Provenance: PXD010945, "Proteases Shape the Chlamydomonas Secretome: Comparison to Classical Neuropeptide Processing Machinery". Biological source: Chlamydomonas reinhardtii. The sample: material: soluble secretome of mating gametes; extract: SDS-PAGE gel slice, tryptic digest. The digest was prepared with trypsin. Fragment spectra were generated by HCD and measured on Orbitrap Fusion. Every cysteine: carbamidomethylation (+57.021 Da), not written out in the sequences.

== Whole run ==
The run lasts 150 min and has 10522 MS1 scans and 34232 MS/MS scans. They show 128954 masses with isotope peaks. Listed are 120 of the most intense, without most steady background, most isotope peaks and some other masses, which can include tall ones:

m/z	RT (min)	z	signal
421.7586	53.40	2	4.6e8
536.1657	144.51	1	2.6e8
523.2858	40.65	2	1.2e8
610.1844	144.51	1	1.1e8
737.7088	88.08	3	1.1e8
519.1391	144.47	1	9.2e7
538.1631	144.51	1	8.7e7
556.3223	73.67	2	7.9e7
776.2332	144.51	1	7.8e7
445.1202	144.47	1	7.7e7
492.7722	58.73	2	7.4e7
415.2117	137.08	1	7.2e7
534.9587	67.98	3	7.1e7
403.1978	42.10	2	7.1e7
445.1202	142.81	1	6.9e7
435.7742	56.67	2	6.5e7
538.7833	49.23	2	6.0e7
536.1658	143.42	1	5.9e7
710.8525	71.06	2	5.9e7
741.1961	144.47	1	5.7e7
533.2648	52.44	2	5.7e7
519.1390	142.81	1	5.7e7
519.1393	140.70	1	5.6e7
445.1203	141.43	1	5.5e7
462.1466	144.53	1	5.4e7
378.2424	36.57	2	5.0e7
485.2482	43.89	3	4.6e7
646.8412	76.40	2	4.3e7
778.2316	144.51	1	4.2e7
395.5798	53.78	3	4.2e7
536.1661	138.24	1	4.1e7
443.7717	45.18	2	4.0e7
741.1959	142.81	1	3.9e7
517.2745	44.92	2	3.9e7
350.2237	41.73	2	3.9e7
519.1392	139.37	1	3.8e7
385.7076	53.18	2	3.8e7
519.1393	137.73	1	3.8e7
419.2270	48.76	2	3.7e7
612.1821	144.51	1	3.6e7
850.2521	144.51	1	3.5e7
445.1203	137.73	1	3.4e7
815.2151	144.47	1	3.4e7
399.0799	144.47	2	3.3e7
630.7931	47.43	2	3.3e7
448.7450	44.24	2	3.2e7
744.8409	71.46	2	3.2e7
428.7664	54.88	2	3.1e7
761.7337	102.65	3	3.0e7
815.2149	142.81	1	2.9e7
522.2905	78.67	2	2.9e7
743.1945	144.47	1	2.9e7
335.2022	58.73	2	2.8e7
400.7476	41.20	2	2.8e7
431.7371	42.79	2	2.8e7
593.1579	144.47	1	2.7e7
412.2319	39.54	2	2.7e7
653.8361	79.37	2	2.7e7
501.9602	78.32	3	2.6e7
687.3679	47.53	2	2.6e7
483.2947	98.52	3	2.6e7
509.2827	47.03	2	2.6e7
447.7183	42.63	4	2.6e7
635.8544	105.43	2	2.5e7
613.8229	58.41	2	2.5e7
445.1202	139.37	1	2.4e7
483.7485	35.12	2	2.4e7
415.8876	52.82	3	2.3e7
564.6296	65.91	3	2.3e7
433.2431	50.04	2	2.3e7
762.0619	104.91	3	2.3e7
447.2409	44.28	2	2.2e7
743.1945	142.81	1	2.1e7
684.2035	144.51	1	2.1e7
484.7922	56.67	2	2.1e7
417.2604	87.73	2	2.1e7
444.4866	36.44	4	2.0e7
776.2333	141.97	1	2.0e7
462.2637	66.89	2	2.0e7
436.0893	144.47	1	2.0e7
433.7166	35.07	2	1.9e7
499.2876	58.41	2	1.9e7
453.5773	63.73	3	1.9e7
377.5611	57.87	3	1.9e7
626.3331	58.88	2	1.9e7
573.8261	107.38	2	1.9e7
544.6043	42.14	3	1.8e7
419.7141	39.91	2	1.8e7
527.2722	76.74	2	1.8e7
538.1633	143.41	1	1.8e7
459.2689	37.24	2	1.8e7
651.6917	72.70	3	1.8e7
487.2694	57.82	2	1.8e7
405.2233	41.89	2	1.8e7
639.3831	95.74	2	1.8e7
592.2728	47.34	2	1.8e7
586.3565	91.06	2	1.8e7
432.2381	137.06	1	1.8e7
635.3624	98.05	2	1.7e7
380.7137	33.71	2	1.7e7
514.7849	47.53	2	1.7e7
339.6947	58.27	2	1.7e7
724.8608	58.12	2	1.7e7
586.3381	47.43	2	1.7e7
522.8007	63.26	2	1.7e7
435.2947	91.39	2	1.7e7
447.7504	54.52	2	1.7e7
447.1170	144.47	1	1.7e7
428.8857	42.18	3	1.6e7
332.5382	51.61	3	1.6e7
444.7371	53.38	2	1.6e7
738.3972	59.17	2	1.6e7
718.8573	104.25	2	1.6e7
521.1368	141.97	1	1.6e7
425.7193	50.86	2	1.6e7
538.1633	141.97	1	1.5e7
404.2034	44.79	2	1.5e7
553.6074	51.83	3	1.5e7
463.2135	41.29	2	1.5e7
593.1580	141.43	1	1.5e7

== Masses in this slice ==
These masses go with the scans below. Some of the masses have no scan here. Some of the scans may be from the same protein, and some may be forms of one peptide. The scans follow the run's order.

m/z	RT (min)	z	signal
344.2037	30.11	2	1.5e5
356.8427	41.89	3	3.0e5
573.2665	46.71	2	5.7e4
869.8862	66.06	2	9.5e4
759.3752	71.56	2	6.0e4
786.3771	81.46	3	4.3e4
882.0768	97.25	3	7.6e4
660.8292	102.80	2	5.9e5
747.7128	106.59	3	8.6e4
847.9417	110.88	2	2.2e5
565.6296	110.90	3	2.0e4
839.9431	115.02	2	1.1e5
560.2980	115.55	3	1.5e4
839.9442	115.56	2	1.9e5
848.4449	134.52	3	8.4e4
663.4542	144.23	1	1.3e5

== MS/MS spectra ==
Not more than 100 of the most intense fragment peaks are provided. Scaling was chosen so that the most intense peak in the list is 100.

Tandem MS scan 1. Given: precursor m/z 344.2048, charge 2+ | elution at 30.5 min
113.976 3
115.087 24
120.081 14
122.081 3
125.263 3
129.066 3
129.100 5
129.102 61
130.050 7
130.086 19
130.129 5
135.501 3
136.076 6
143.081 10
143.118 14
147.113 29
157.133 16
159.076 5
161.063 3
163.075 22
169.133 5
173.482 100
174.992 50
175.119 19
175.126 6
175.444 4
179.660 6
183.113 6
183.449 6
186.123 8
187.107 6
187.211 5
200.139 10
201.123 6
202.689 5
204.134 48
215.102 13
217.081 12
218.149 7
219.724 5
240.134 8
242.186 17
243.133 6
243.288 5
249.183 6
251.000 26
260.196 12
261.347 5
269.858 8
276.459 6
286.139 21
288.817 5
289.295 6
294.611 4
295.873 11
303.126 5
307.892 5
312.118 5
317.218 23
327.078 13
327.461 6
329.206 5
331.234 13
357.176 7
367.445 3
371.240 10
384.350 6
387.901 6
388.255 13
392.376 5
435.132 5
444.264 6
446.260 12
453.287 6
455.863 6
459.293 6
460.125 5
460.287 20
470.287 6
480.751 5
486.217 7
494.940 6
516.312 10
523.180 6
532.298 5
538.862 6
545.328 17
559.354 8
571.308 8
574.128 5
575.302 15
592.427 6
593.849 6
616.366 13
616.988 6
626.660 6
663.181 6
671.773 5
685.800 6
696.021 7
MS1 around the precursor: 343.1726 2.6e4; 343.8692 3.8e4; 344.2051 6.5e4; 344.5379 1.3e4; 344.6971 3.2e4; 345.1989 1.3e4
Fragment matches: 147.113 y(1), 260.196 y(2), 331.234 y(3), 446.260 y(4), 545.328 y(5), 616.366 y(6), 143.081 b(2), 357.176 b(4), 129.102 y(1)-H2O, 130.086 y(1)-NH3, 242.186 y(2)-H2O, 115.087 a(2)
Proposed peptide: AAVDALK
Posterior probability: 0.90
Other possibilities: none
Protein: D-threonine aldolase (A0A1C9ZZ39)

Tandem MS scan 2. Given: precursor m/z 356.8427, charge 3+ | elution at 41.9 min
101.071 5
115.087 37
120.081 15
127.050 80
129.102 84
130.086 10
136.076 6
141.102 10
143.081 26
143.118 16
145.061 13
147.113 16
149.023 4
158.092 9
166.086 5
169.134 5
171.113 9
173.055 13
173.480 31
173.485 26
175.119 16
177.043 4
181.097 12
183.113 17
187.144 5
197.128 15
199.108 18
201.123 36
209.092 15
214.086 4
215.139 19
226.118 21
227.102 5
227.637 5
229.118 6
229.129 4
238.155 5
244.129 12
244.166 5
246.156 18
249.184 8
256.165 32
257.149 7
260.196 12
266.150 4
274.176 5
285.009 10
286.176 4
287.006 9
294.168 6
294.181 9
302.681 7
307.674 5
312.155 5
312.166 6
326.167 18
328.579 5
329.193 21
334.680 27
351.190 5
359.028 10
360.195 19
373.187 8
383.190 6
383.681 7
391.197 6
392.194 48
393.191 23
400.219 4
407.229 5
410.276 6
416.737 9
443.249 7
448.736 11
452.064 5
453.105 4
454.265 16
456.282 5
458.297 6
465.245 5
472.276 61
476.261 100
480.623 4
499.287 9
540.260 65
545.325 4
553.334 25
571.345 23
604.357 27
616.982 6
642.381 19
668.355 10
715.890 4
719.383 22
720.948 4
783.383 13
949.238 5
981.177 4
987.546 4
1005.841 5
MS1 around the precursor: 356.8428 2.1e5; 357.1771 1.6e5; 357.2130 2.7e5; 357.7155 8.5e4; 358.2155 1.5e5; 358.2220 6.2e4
Fragment matches: 175.119 y(1), 246.156 y(2), 393.191 y(3), 540.260 y(4), 668.355 y(5), 334.680 y(5) 2+, 783.383 y(6), 392.194 y(6) 2+, 448.736 y(7) 2+, 173.055 b(2), 158.092 y(1)-NH3, 229.129 y(2)-NH3, 329.193 y(3)-CH4SO, 476.261 y(4)-CH4SO, 604.357 y(5)-CH4SO, 302.681 y(5)-CH4SO 2+, 326.167 y(5)-NH3 2+, 719.383 y(6)-CH4SO, 360.195 y(6)-CH4SO 2+, 383.190 y(6)-H2O 2+, 383.681 y(6)-NH3 2+, 416.737 y(7)-CH4SO 2+, 145.061 a(2), 391.197 DKF internal, 120.081 F immonium
Proposed peptide: GDLDKFM[Oxidation]AR
Posterior probability: 0.99
Other possibilities: none
Protein: RRM domain-containing protein (CHLRE_17g741850v5, A8JE98)

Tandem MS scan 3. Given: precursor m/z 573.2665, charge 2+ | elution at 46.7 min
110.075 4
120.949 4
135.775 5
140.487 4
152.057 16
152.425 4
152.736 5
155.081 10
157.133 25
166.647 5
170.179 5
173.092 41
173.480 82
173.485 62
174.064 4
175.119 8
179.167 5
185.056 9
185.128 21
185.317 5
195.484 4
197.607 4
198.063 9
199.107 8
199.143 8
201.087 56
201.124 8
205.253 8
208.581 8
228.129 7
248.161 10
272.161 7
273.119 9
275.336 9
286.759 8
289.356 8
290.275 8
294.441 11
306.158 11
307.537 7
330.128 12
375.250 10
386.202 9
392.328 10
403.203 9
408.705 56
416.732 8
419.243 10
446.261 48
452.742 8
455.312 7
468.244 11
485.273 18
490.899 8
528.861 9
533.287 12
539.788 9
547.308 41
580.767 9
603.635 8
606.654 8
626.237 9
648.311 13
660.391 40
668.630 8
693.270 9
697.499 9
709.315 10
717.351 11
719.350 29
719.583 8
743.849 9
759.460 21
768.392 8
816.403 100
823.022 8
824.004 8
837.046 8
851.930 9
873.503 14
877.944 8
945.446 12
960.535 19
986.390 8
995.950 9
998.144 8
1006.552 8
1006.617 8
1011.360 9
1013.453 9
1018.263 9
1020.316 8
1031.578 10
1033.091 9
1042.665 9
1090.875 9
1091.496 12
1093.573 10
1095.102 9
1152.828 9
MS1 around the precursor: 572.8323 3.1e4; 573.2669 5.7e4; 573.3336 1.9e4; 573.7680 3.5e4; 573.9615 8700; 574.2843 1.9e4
Fragment matches: 175.119 y(1), 306.158 y(2), 419.243 y(3), 533.287 y(4), 648.311 y(5), 719.350 y(6), 816.403 y(7), 408.705 y(7) 2+, 945.446 y(8), 201.087 b(2), 330.128 b(3), 173.092 a(2)
Proposed peptide: AEEPADNIMR
Posterior probability: 0.99
Other possibilities: none
Protein: Autophagy-related protein 3 (CHLRE_02g102350v5, A8I4N9)
Likely also present: LASNVITPTTK (2+, m/z 572.83): 185.128 b(2), 248.161 y(2), 272.161 b(3), 386.202 b(4), 446.261 y(4), 485.273 b(5), 547.308 y(5), 660.391 y(6), 759.460 y(7), 873.503 y(8), 960.535 y(9), 1031.578 y(10)

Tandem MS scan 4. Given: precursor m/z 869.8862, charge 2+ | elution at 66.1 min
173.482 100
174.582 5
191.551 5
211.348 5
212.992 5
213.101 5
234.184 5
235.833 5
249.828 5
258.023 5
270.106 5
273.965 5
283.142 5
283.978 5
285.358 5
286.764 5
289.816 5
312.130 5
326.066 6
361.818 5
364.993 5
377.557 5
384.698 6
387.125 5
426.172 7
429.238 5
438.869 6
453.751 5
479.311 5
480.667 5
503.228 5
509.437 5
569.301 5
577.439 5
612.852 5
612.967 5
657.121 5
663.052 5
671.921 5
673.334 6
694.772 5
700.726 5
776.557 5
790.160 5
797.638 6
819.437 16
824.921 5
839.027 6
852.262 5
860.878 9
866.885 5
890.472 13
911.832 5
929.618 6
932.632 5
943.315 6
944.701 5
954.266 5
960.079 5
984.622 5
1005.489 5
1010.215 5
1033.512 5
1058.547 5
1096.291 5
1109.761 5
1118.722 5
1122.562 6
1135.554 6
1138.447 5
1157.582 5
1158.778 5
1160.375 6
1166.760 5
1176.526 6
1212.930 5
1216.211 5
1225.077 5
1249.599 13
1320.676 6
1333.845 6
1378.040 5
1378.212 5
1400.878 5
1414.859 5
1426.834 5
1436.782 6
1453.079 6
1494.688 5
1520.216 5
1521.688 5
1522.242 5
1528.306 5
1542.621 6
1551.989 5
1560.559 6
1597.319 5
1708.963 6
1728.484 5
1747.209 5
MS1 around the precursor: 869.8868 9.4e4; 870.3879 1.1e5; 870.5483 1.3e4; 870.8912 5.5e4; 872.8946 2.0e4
Fragment matches: 819.437 y(8), 890.472 y(9), 1135.554 y(12), 1249.599 y(14), 426.172 b(7)-CH4SO, 860.878 prec-H2O 2+
Proposed peptide: GGGGGGM[Oxidation]GGGGMAGGGTTWLK
Posterior probability: 0.60
Other possibilities: none
Protein: RRM domain-containing protein (CHLRE_17g741850v5, A8JE98), if the peptide is right

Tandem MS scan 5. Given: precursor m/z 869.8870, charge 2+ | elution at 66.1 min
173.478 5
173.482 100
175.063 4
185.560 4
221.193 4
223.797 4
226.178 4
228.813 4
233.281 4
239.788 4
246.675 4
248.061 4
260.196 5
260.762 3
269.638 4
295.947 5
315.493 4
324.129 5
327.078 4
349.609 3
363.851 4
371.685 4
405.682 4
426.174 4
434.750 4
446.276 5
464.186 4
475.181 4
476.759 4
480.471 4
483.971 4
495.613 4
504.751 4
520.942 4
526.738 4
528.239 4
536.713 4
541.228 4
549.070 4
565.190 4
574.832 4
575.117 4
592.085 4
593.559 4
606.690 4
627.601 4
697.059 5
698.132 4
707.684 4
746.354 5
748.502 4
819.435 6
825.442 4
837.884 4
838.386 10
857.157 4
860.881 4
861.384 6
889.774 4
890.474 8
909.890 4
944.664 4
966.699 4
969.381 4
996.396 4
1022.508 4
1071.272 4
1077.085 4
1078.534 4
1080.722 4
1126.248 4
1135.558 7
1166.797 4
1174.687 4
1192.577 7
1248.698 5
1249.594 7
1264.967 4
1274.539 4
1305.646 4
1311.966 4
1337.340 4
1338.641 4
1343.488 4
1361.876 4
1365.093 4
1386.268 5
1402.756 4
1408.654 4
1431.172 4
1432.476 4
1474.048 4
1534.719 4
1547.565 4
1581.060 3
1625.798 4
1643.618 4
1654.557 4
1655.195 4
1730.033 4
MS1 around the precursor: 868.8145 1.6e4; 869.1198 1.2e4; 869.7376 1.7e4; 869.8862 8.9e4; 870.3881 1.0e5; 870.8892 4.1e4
Fragment matches: 260.196 y(2), 446.276 y(3), 819.435 y(8), 890.474 y(9), 1078.534 y(11), 1135.558 y(12), 1192.577 y(13), 1249.594 y(14), 426.174 b(7)-CH4SO, 837.884 prec-CH4SO 2+, 860.881 prec-H2O 2+, 861.384 prec-H2O 2+ 13C
Proposed peptide: GGGGGGM[Oxidation]GGGGMAGGGTTWLK
Posterior probability: 0.90
Other possibilities: none
Protein: RRM domain-containing protein (CHLRE_17g741850v5, A8JE98)

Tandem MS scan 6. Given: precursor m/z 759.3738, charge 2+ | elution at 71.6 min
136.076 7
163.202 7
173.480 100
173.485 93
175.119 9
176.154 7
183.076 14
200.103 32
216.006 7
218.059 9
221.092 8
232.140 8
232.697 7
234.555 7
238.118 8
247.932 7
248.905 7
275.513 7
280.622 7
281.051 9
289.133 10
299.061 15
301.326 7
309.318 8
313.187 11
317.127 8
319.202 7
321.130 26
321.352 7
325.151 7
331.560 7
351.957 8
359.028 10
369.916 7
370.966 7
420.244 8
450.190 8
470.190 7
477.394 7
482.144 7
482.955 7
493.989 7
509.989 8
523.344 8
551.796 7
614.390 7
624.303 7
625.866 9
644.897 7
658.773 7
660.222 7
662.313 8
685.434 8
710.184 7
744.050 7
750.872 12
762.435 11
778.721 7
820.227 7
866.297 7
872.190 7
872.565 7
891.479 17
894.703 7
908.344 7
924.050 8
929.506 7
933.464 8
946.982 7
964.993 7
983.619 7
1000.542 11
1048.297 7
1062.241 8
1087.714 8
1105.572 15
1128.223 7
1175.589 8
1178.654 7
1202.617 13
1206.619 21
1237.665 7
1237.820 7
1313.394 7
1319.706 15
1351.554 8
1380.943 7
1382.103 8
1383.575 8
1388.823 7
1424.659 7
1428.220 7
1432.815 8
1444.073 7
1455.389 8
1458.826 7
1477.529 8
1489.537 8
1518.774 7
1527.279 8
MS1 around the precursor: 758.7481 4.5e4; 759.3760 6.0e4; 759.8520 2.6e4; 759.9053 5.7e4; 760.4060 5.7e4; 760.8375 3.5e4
Fragment matches: 175.119 y(1), 685.434 y(6), 929.506 y(8), 1000.542 y(9), 218.059 b(2), 317.127 b(3), 289.133 a(3)
Proposed peptide: CGVNSADEVVQLAR
Posterior probability: 0.90
Other possibilities: none
Protein: D-threonine aldolase (A0A1C9ZZ39)

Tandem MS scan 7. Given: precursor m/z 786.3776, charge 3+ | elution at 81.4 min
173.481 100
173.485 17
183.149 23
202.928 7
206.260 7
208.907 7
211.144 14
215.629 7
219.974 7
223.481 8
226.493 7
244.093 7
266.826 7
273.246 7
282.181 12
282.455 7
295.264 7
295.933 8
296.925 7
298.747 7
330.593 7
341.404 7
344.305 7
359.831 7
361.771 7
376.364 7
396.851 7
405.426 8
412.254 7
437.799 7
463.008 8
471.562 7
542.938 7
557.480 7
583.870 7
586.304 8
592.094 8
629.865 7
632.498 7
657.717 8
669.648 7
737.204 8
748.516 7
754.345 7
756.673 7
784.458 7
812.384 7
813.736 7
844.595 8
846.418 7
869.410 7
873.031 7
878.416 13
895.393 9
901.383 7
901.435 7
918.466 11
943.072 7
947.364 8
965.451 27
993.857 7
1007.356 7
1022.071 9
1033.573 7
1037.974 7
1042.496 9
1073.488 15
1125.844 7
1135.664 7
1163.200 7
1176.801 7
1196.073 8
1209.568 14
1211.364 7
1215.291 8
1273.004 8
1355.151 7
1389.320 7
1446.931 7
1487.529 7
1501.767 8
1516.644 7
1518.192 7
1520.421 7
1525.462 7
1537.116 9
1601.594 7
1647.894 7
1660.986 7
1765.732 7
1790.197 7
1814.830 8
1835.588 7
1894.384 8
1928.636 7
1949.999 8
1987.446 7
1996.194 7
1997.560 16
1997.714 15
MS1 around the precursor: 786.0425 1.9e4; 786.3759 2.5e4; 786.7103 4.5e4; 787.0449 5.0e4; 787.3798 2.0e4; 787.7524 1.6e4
Fragment matches: nothing assigned
Proposed peptide: unknown

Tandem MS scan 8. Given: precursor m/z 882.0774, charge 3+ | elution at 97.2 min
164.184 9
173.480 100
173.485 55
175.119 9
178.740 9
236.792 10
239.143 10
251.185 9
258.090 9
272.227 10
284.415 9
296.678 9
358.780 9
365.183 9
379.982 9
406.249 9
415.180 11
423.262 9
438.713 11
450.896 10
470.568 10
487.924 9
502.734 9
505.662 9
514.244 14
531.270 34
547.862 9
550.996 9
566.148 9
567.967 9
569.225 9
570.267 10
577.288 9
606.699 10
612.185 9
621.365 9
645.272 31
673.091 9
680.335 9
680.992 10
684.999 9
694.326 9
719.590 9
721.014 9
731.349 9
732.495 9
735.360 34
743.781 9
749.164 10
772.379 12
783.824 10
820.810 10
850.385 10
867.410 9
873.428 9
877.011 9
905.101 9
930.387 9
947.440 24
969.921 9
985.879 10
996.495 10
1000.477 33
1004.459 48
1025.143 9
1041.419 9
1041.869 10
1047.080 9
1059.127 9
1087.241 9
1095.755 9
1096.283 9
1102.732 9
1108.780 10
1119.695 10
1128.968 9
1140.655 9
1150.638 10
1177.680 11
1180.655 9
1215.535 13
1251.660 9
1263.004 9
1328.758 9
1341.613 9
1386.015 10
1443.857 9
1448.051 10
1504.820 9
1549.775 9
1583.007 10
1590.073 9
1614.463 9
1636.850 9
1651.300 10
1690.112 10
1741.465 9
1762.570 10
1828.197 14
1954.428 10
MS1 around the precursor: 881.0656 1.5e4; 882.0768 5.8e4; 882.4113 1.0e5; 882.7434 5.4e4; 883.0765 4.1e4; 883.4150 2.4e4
Fragment matches: 175.119 y(1), 531.270 y(4), 735.360 y(6), 850.385 y(7), 947.440 y(8), 1004.459 y(9), 502.734 y(9) 2+, 1000.477 y(20) 2+, 645.272 b(6), 930.387 b(9), 514.244 y(4)-NH3, 415.180 EGLD internal
Proposed peptide: TEEGLDPGMAGGVQGQIGPDGFPCVR
Posterior probability: 0.90
Other possibilities: none
Protein: RRM domain-containing protein (CHLRE_17g741850v5, A8JE98)

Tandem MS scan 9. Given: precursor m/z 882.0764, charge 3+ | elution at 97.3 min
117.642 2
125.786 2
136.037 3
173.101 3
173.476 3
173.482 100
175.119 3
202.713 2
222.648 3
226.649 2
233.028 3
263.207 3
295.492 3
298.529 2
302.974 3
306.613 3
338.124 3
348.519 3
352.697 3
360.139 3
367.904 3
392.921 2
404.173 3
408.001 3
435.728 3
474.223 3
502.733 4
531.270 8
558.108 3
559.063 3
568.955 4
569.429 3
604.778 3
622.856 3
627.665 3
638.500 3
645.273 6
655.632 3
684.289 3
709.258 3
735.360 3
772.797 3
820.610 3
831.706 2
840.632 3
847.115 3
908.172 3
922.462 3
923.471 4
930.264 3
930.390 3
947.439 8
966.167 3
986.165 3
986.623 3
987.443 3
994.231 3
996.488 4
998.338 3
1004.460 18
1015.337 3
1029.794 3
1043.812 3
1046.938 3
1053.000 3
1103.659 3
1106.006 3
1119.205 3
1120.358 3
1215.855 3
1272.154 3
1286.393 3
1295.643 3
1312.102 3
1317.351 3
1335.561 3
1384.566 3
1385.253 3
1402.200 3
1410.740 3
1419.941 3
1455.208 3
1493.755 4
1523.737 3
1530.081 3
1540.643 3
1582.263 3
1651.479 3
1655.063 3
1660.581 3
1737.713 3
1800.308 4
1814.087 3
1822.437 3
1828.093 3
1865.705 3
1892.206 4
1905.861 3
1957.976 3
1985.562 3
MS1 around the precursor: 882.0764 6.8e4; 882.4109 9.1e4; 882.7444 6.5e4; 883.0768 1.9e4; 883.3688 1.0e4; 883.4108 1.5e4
Same precursor as scan 8 and at about the same time. Shared peaks include scan 8's b(6), b(9), y(1), y(4), y(6), y(8), y(9) and y(9) 2+.
Fragment matches: 175.119 y(1), 531.270 y(4), 735.360 y(6), 947.439 y(8), 474.223 y(8) 2+, 1004.460 y(9), 502.733 y(9) 2+, 360.139 b(3), 645.273 b(6), 930.390 b(9), 987.443 y(9)-NH3
Proposed peptide: TEEGLDPGMAGGVQGQIGPDGFPCVR
Posterior probability: 0.90
Other possibilities: none
Protein: RRM domain-containing protein (CHLRE_17g741850v5, A8JE98)

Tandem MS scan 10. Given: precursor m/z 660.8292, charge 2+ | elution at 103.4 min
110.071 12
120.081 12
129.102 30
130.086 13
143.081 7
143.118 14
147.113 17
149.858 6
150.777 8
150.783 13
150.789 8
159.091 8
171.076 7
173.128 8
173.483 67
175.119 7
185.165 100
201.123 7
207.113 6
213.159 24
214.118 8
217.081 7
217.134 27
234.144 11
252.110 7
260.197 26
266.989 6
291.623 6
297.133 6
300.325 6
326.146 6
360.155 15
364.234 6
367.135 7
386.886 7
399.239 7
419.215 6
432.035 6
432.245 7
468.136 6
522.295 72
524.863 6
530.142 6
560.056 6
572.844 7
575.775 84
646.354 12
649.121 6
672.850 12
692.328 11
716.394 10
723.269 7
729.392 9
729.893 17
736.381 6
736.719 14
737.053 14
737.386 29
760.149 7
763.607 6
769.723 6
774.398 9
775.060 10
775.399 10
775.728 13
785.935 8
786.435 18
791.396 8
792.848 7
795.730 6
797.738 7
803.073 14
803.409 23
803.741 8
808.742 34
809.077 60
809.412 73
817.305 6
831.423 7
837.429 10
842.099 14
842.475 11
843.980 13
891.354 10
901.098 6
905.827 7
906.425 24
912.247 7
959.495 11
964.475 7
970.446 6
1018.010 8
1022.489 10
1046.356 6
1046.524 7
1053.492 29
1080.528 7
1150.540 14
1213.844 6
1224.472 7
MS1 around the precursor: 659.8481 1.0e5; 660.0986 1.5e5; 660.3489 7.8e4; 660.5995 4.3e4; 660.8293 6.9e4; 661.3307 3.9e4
Fragment matches: 147.113 y(1), 260.197 y(2), 432.245 y(4), 692.328 y(6), 791.396 y(7), 906.425 y(8), 1053.492 y(9), 1150.540 y(10), 575.775 y(10) 2+, 129.102 y(1)-H2O, 130.086 y(1)-NH3, 143.118 a(2), 120.081 F immonium
Proposed peptide: GLPFDVMEGDIK
Posterior probability: 0.99
Other possibilities: none
Protein: RRM domain-containing protein (CHLRE_17g741850v5, A8JE98)

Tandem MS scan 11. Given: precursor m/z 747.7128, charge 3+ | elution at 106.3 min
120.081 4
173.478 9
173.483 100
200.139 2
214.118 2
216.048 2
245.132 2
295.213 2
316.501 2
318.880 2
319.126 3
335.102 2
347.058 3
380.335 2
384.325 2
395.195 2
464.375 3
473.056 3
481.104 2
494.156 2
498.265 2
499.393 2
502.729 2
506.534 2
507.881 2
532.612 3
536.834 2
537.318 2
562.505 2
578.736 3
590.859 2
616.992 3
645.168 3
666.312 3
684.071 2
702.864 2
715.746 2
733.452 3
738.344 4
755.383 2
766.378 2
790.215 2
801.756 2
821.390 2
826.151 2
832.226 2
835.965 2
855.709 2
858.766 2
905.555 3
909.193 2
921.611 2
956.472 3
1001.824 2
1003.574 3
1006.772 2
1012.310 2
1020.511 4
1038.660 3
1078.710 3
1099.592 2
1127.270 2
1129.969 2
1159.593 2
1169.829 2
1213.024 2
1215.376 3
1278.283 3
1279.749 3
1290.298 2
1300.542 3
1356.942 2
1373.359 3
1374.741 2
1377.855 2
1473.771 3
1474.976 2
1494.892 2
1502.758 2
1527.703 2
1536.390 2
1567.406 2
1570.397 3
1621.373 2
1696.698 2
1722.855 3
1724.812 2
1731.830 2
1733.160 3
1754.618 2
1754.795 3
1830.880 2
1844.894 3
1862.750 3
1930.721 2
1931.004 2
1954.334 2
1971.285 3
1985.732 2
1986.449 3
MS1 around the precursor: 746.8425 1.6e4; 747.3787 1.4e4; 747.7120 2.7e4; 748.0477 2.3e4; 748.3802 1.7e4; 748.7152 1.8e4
Fragment matches: 395.195 y(3), 666.312 y(6), 702.864 y(13) 2+, 738.344 b(7), 120.081 F immonium
Proposed peptide: FSGEAFVVVGNLQQVEAAM[Oxidation]TK
Posterior probability: 0.60
Other possibilities: none
Protein: RRM domain-containing protein (CHLRE_17g741850v5, A8JE98), if the peptide is right

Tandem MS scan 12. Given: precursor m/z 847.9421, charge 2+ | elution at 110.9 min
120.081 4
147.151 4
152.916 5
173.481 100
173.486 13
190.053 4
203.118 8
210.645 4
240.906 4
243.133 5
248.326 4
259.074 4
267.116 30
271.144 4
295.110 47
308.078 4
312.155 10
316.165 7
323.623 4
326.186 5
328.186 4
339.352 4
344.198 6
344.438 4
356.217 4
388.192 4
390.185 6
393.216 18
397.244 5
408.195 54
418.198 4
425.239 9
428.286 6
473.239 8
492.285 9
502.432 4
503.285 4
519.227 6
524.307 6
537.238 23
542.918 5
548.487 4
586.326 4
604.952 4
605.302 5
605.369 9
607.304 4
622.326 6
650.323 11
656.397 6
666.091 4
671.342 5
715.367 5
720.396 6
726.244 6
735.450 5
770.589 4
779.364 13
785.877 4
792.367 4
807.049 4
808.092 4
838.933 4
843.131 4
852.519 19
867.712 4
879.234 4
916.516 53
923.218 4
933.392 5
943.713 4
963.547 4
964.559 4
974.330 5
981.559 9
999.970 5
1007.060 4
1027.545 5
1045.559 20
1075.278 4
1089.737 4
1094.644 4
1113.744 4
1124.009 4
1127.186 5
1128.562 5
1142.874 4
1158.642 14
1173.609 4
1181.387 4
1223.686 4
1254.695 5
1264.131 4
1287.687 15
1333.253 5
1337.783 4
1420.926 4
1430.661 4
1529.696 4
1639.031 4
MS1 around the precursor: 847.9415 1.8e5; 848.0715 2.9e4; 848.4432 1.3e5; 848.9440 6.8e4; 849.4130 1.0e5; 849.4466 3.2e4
Fragment matches: 393.216 y(3), 492.285 y(4), 605.369 y(5), 720.396 y(6), 916.516 y(8), 1045.559 y(9), 1158.642 y(10), 1287.687 y(11), 295.110 b(2), 408.195 b(3), 537.238 b(4), 650.323 b(5), 779.364 b(6), 428.286 y(4)-CH4SO, 656.397 y(6)-CH4SO, 852.519 y(8)-CH4SO, 981.559 y(9)-CH4SO, 1027.545 y(9)-H2O, 1094.644 y(10)-CH4SO, 1223.686 y(11)-CH4SO, 344.198 b(3)-CH4SO, 390.185 b(3)-H2O, 473.239 b(4)-CH4SO, 519.227 b(4)-H2O, 586.326 b(5)-CH4SO, 715.367 b(6)-CH4SO, 267.116 a(2), 622.326 a(5), 838.933 prec-H2O 2+, 243.133 LE internal, 312.155 PVD internal, 328.186 VDI internal, 356.217 LEL internal, 425.239 PVDI internal, 503.285 FLEL internal, 524.307 PVDIV internal, 671.342 PVDIVM[Oxidation] internal, 120.081 F immonium
Proposed peptide: M[Oxidation]FLELEPVDIVM[Oxidation]VK
Posterior probability: 0.99
Other possibilities: none
Protein: RRM domain-containing protein (CHLRE_17g741850v5, A8JE98)

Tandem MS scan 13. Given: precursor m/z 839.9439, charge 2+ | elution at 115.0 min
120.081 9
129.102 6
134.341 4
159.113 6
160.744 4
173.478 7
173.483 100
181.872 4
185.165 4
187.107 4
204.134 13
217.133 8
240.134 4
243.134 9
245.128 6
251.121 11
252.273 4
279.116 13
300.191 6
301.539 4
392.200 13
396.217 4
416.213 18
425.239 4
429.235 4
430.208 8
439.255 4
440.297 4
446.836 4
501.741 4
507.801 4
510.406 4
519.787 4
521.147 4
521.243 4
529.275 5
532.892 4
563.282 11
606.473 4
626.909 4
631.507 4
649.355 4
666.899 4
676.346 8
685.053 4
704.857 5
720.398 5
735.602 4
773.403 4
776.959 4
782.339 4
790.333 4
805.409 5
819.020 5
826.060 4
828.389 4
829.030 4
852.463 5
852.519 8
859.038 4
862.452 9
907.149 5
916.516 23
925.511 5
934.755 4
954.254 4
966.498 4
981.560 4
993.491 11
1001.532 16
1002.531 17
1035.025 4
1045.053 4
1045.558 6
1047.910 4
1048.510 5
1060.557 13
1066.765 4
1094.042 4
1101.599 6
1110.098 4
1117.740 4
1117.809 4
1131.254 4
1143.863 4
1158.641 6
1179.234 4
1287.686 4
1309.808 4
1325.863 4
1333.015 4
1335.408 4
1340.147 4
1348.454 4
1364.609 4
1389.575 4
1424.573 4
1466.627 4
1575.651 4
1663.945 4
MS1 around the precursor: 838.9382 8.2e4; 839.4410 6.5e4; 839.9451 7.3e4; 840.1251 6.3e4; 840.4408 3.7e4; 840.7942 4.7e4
Against scan 12, this peptide measures about 16.00 Da lighter. Recurring here: that scan's y(6), y(8), y(9), y(10) and y(11). Moved by the same mass: that scan's b(2) to 279.116, b(3) to 392.200, b(4) to 521.243.
Fragment matches: 720.398 y(6), 916.516 y(8), 1045.558 y(9), 1158.641 y(10), 1287.686 y(11), 279.116 b(2), 392.200 b(3), 521.243 b(4), 129.102 y(1)-H2O, 852.519 y(8)-CH4SO, 981.560 y(9)-CH4SO, 251.121 a(2), 120.081 F immonium
Proposed peptide: MFLELEPVDIVM[Oxidation]VK
Posterior probability: 0.90
Other possibilities: none
Protein: RRM domain-containing protein (CHLRE_17g741850v5, A8JE98)

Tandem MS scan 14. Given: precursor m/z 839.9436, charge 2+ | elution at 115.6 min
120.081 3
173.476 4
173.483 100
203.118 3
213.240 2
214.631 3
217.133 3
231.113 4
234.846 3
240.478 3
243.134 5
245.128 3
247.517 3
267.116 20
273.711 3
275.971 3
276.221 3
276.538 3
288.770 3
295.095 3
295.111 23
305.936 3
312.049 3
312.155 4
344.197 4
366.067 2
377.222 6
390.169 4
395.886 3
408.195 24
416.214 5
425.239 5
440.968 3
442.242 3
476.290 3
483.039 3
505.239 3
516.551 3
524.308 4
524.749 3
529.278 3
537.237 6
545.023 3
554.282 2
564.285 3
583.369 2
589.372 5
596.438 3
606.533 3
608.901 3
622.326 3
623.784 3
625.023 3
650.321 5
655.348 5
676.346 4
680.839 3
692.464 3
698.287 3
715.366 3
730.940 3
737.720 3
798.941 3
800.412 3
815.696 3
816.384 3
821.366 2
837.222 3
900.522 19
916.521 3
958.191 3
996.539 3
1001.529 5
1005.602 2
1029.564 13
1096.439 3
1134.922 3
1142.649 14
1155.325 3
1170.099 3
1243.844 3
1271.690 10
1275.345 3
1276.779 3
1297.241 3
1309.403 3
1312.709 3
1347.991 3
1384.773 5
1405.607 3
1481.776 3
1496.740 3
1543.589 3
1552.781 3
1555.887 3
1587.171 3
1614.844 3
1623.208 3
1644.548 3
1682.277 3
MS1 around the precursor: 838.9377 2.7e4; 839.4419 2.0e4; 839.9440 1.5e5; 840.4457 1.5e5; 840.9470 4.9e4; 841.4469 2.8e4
Compared with scan 12, this peptide measures about 16.00 Da lighter. The peaks in common include scan 12's b(2), b(3), b(4) and b(5). Shifted by that mass: scan 12's y(3) to 377.222, y(4) to 476.290, y(5) to 589.372, y(8) to 900.522, y(9) to 1029.564.
Fragment matches: 377.222 y(3), 476.290 y(4), 589.372 y(5), 900.522 y(8), 1029.564 y(9), 1142.649 y(10), 1271.690 y(11), 1384.773 y(12), 295.111 b(2), 408.195 b(3), 537.237 b(4), 650.321 b(5), 231.113 b(2)-CH4SO, 344.197 b(3)-CH4SO, 715.366 b(6)-CH4SO, 267.116 a(2), 622.326 a(5), 312.155 PVD internal, 425.239 PVDI internal, 524.308 PVDIV internal, 655.348 PVDIVM internal, 120.081 F immonium
Proposed peptide: M[Oxidation]FLELEPVDIVMVK
Posterior probability: 0.99
Other possibilities: none
Protein: RRM domain-containing protein (CHLRE_17g741850v5, A8JE98)

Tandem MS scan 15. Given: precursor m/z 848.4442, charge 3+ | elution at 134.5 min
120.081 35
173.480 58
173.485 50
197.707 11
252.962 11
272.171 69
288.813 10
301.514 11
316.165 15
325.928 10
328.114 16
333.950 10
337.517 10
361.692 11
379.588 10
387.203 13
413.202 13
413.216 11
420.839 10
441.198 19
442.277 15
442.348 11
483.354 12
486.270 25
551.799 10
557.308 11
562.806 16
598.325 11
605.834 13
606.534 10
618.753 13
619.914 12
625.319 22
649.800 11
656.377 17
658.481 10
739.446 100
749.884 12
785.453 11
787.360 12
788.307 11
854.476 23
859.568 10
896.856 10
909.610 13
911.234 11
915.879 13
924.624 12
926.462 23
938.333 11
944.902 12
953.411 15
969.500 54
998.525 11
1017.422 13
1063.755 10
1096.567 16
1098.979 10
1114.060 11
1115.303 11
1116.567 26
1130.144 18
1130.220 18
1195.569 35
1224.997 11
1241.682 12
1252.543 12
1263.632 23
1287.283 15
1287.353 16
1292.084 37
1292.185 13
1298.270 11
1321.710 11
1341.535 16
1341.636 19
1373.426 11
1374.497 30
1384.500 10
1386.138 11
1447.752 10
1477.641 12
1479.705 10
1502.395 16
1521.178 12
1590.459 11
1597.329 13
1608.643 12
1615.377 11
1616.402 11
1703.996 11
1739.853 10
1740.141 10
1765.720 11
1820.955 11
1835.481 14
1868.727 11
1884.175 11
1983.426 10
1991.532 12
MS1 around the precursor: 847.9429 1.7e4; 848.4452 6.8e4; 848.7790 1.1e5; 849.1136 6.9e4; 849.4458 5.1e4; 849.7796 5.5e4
Fragment matches: 272.171 y(2), 442.277 y(4), 739.446 y(7), 854.476 y(8), 969.500 y(9), 1116.567 y(10), 1263.632 y(11), 1447.752 y(13), 486.270 b(5), 557.308 b(6), 656.377 b(7), 1096.567 b(11), 316.165 PFA internal, 328.114 PDD internal, 387.203 PFAA internal, 413.202 DPSL internal, 441.198 PDDI internal, 625.319 PDDIIA internal, 120.081 F immonium
Proposed peptide: GLPFAAVPDDIIAFFDDPSLGIPR
Posterior probability: 0.90
Other possibilities: none
Protein: RRM domain-containing protein (CHLRE_17g741850v5, A8JE98)

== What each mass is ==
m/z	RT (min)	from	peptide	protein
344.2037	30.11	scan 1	AAVDALK	D-threonine aldolase (A0A1C9ZZ39)
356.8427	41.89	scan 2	GDLDKFM[Oxidation]AR	RRM domain-containing protein (A8JE98)
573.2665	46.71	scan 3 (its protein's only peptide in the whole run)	AEEPADNIMR	Autophagy-related protein 3 (A8I4N9) (rests on one peptide)
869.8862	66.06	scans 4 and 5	GGGGGGM[Oxidation]GGGGMAGGGTTWLK	RRM domain-containing protein (A8JE98)
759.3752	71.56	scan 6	CGVNSADEVVQLAR	D-threonine aldolase (A0A1C9ZZ39)
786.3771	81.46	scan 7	unknown	-
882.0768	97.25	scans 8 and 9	TEEGLDPGMAGGVQGQIGPDGFPCVR	RRM domain-containing protein (A8JE98)
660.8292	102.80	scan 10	GLPFDVMEGDIK	RRM domain-containing protein (A8JE98)
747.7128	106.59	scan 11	FSGEAFVVVGNLQQVEAAM[Oxidation]TK (uncertain)	RRM domain-containing protein (A8JE98), if the peptide is right
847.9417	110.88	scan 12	M[Oxidation]FLELEPVDIVM[Oxidation]VK	RRM domain-containing protein (A8JE98)
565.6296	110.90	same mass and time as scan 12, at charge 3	M[Oxidation]FLELEPVDIVM[Oxidation]VK	RRM domain-containing protein (A8JE98)
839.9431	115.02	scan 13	MFLELEPVDIVM[Oxidation]VK	RRM domain-containing protein (A8JE98)
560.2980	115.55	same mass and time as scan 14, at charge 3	M[Oxidation]FLELEPVDIVMVK	RRM domain-containing protein (A8JE98)
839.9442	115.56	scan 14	M[Oxidation]FLELEPVDIVMVK	RRM domain-containing protein (A8JE98)
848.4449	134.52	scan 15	GLPFAAVPDDIIAFFDDPSLGIPR	RRM domain-containing protein (A8JE98)
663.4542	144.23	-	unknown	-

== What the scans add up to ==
- Scans 1 and 6: 2 peptides of D-threonine aldolase (A0A1C9ZZ39). These scans cover residues 181-194 and 236-242 of its 428 residues.
- Scans 2, 5, 8, 9, 10, 12, 13, 14 and 15: 6 peptides of RRM domain-containing protein (CHLRE_17g741850v5, A8JE98). These scans cover residues 6-31, 34-59, 181-201, 204-227 and 280-288 of its 295 residues. Scans 4 and 11 may belong here too.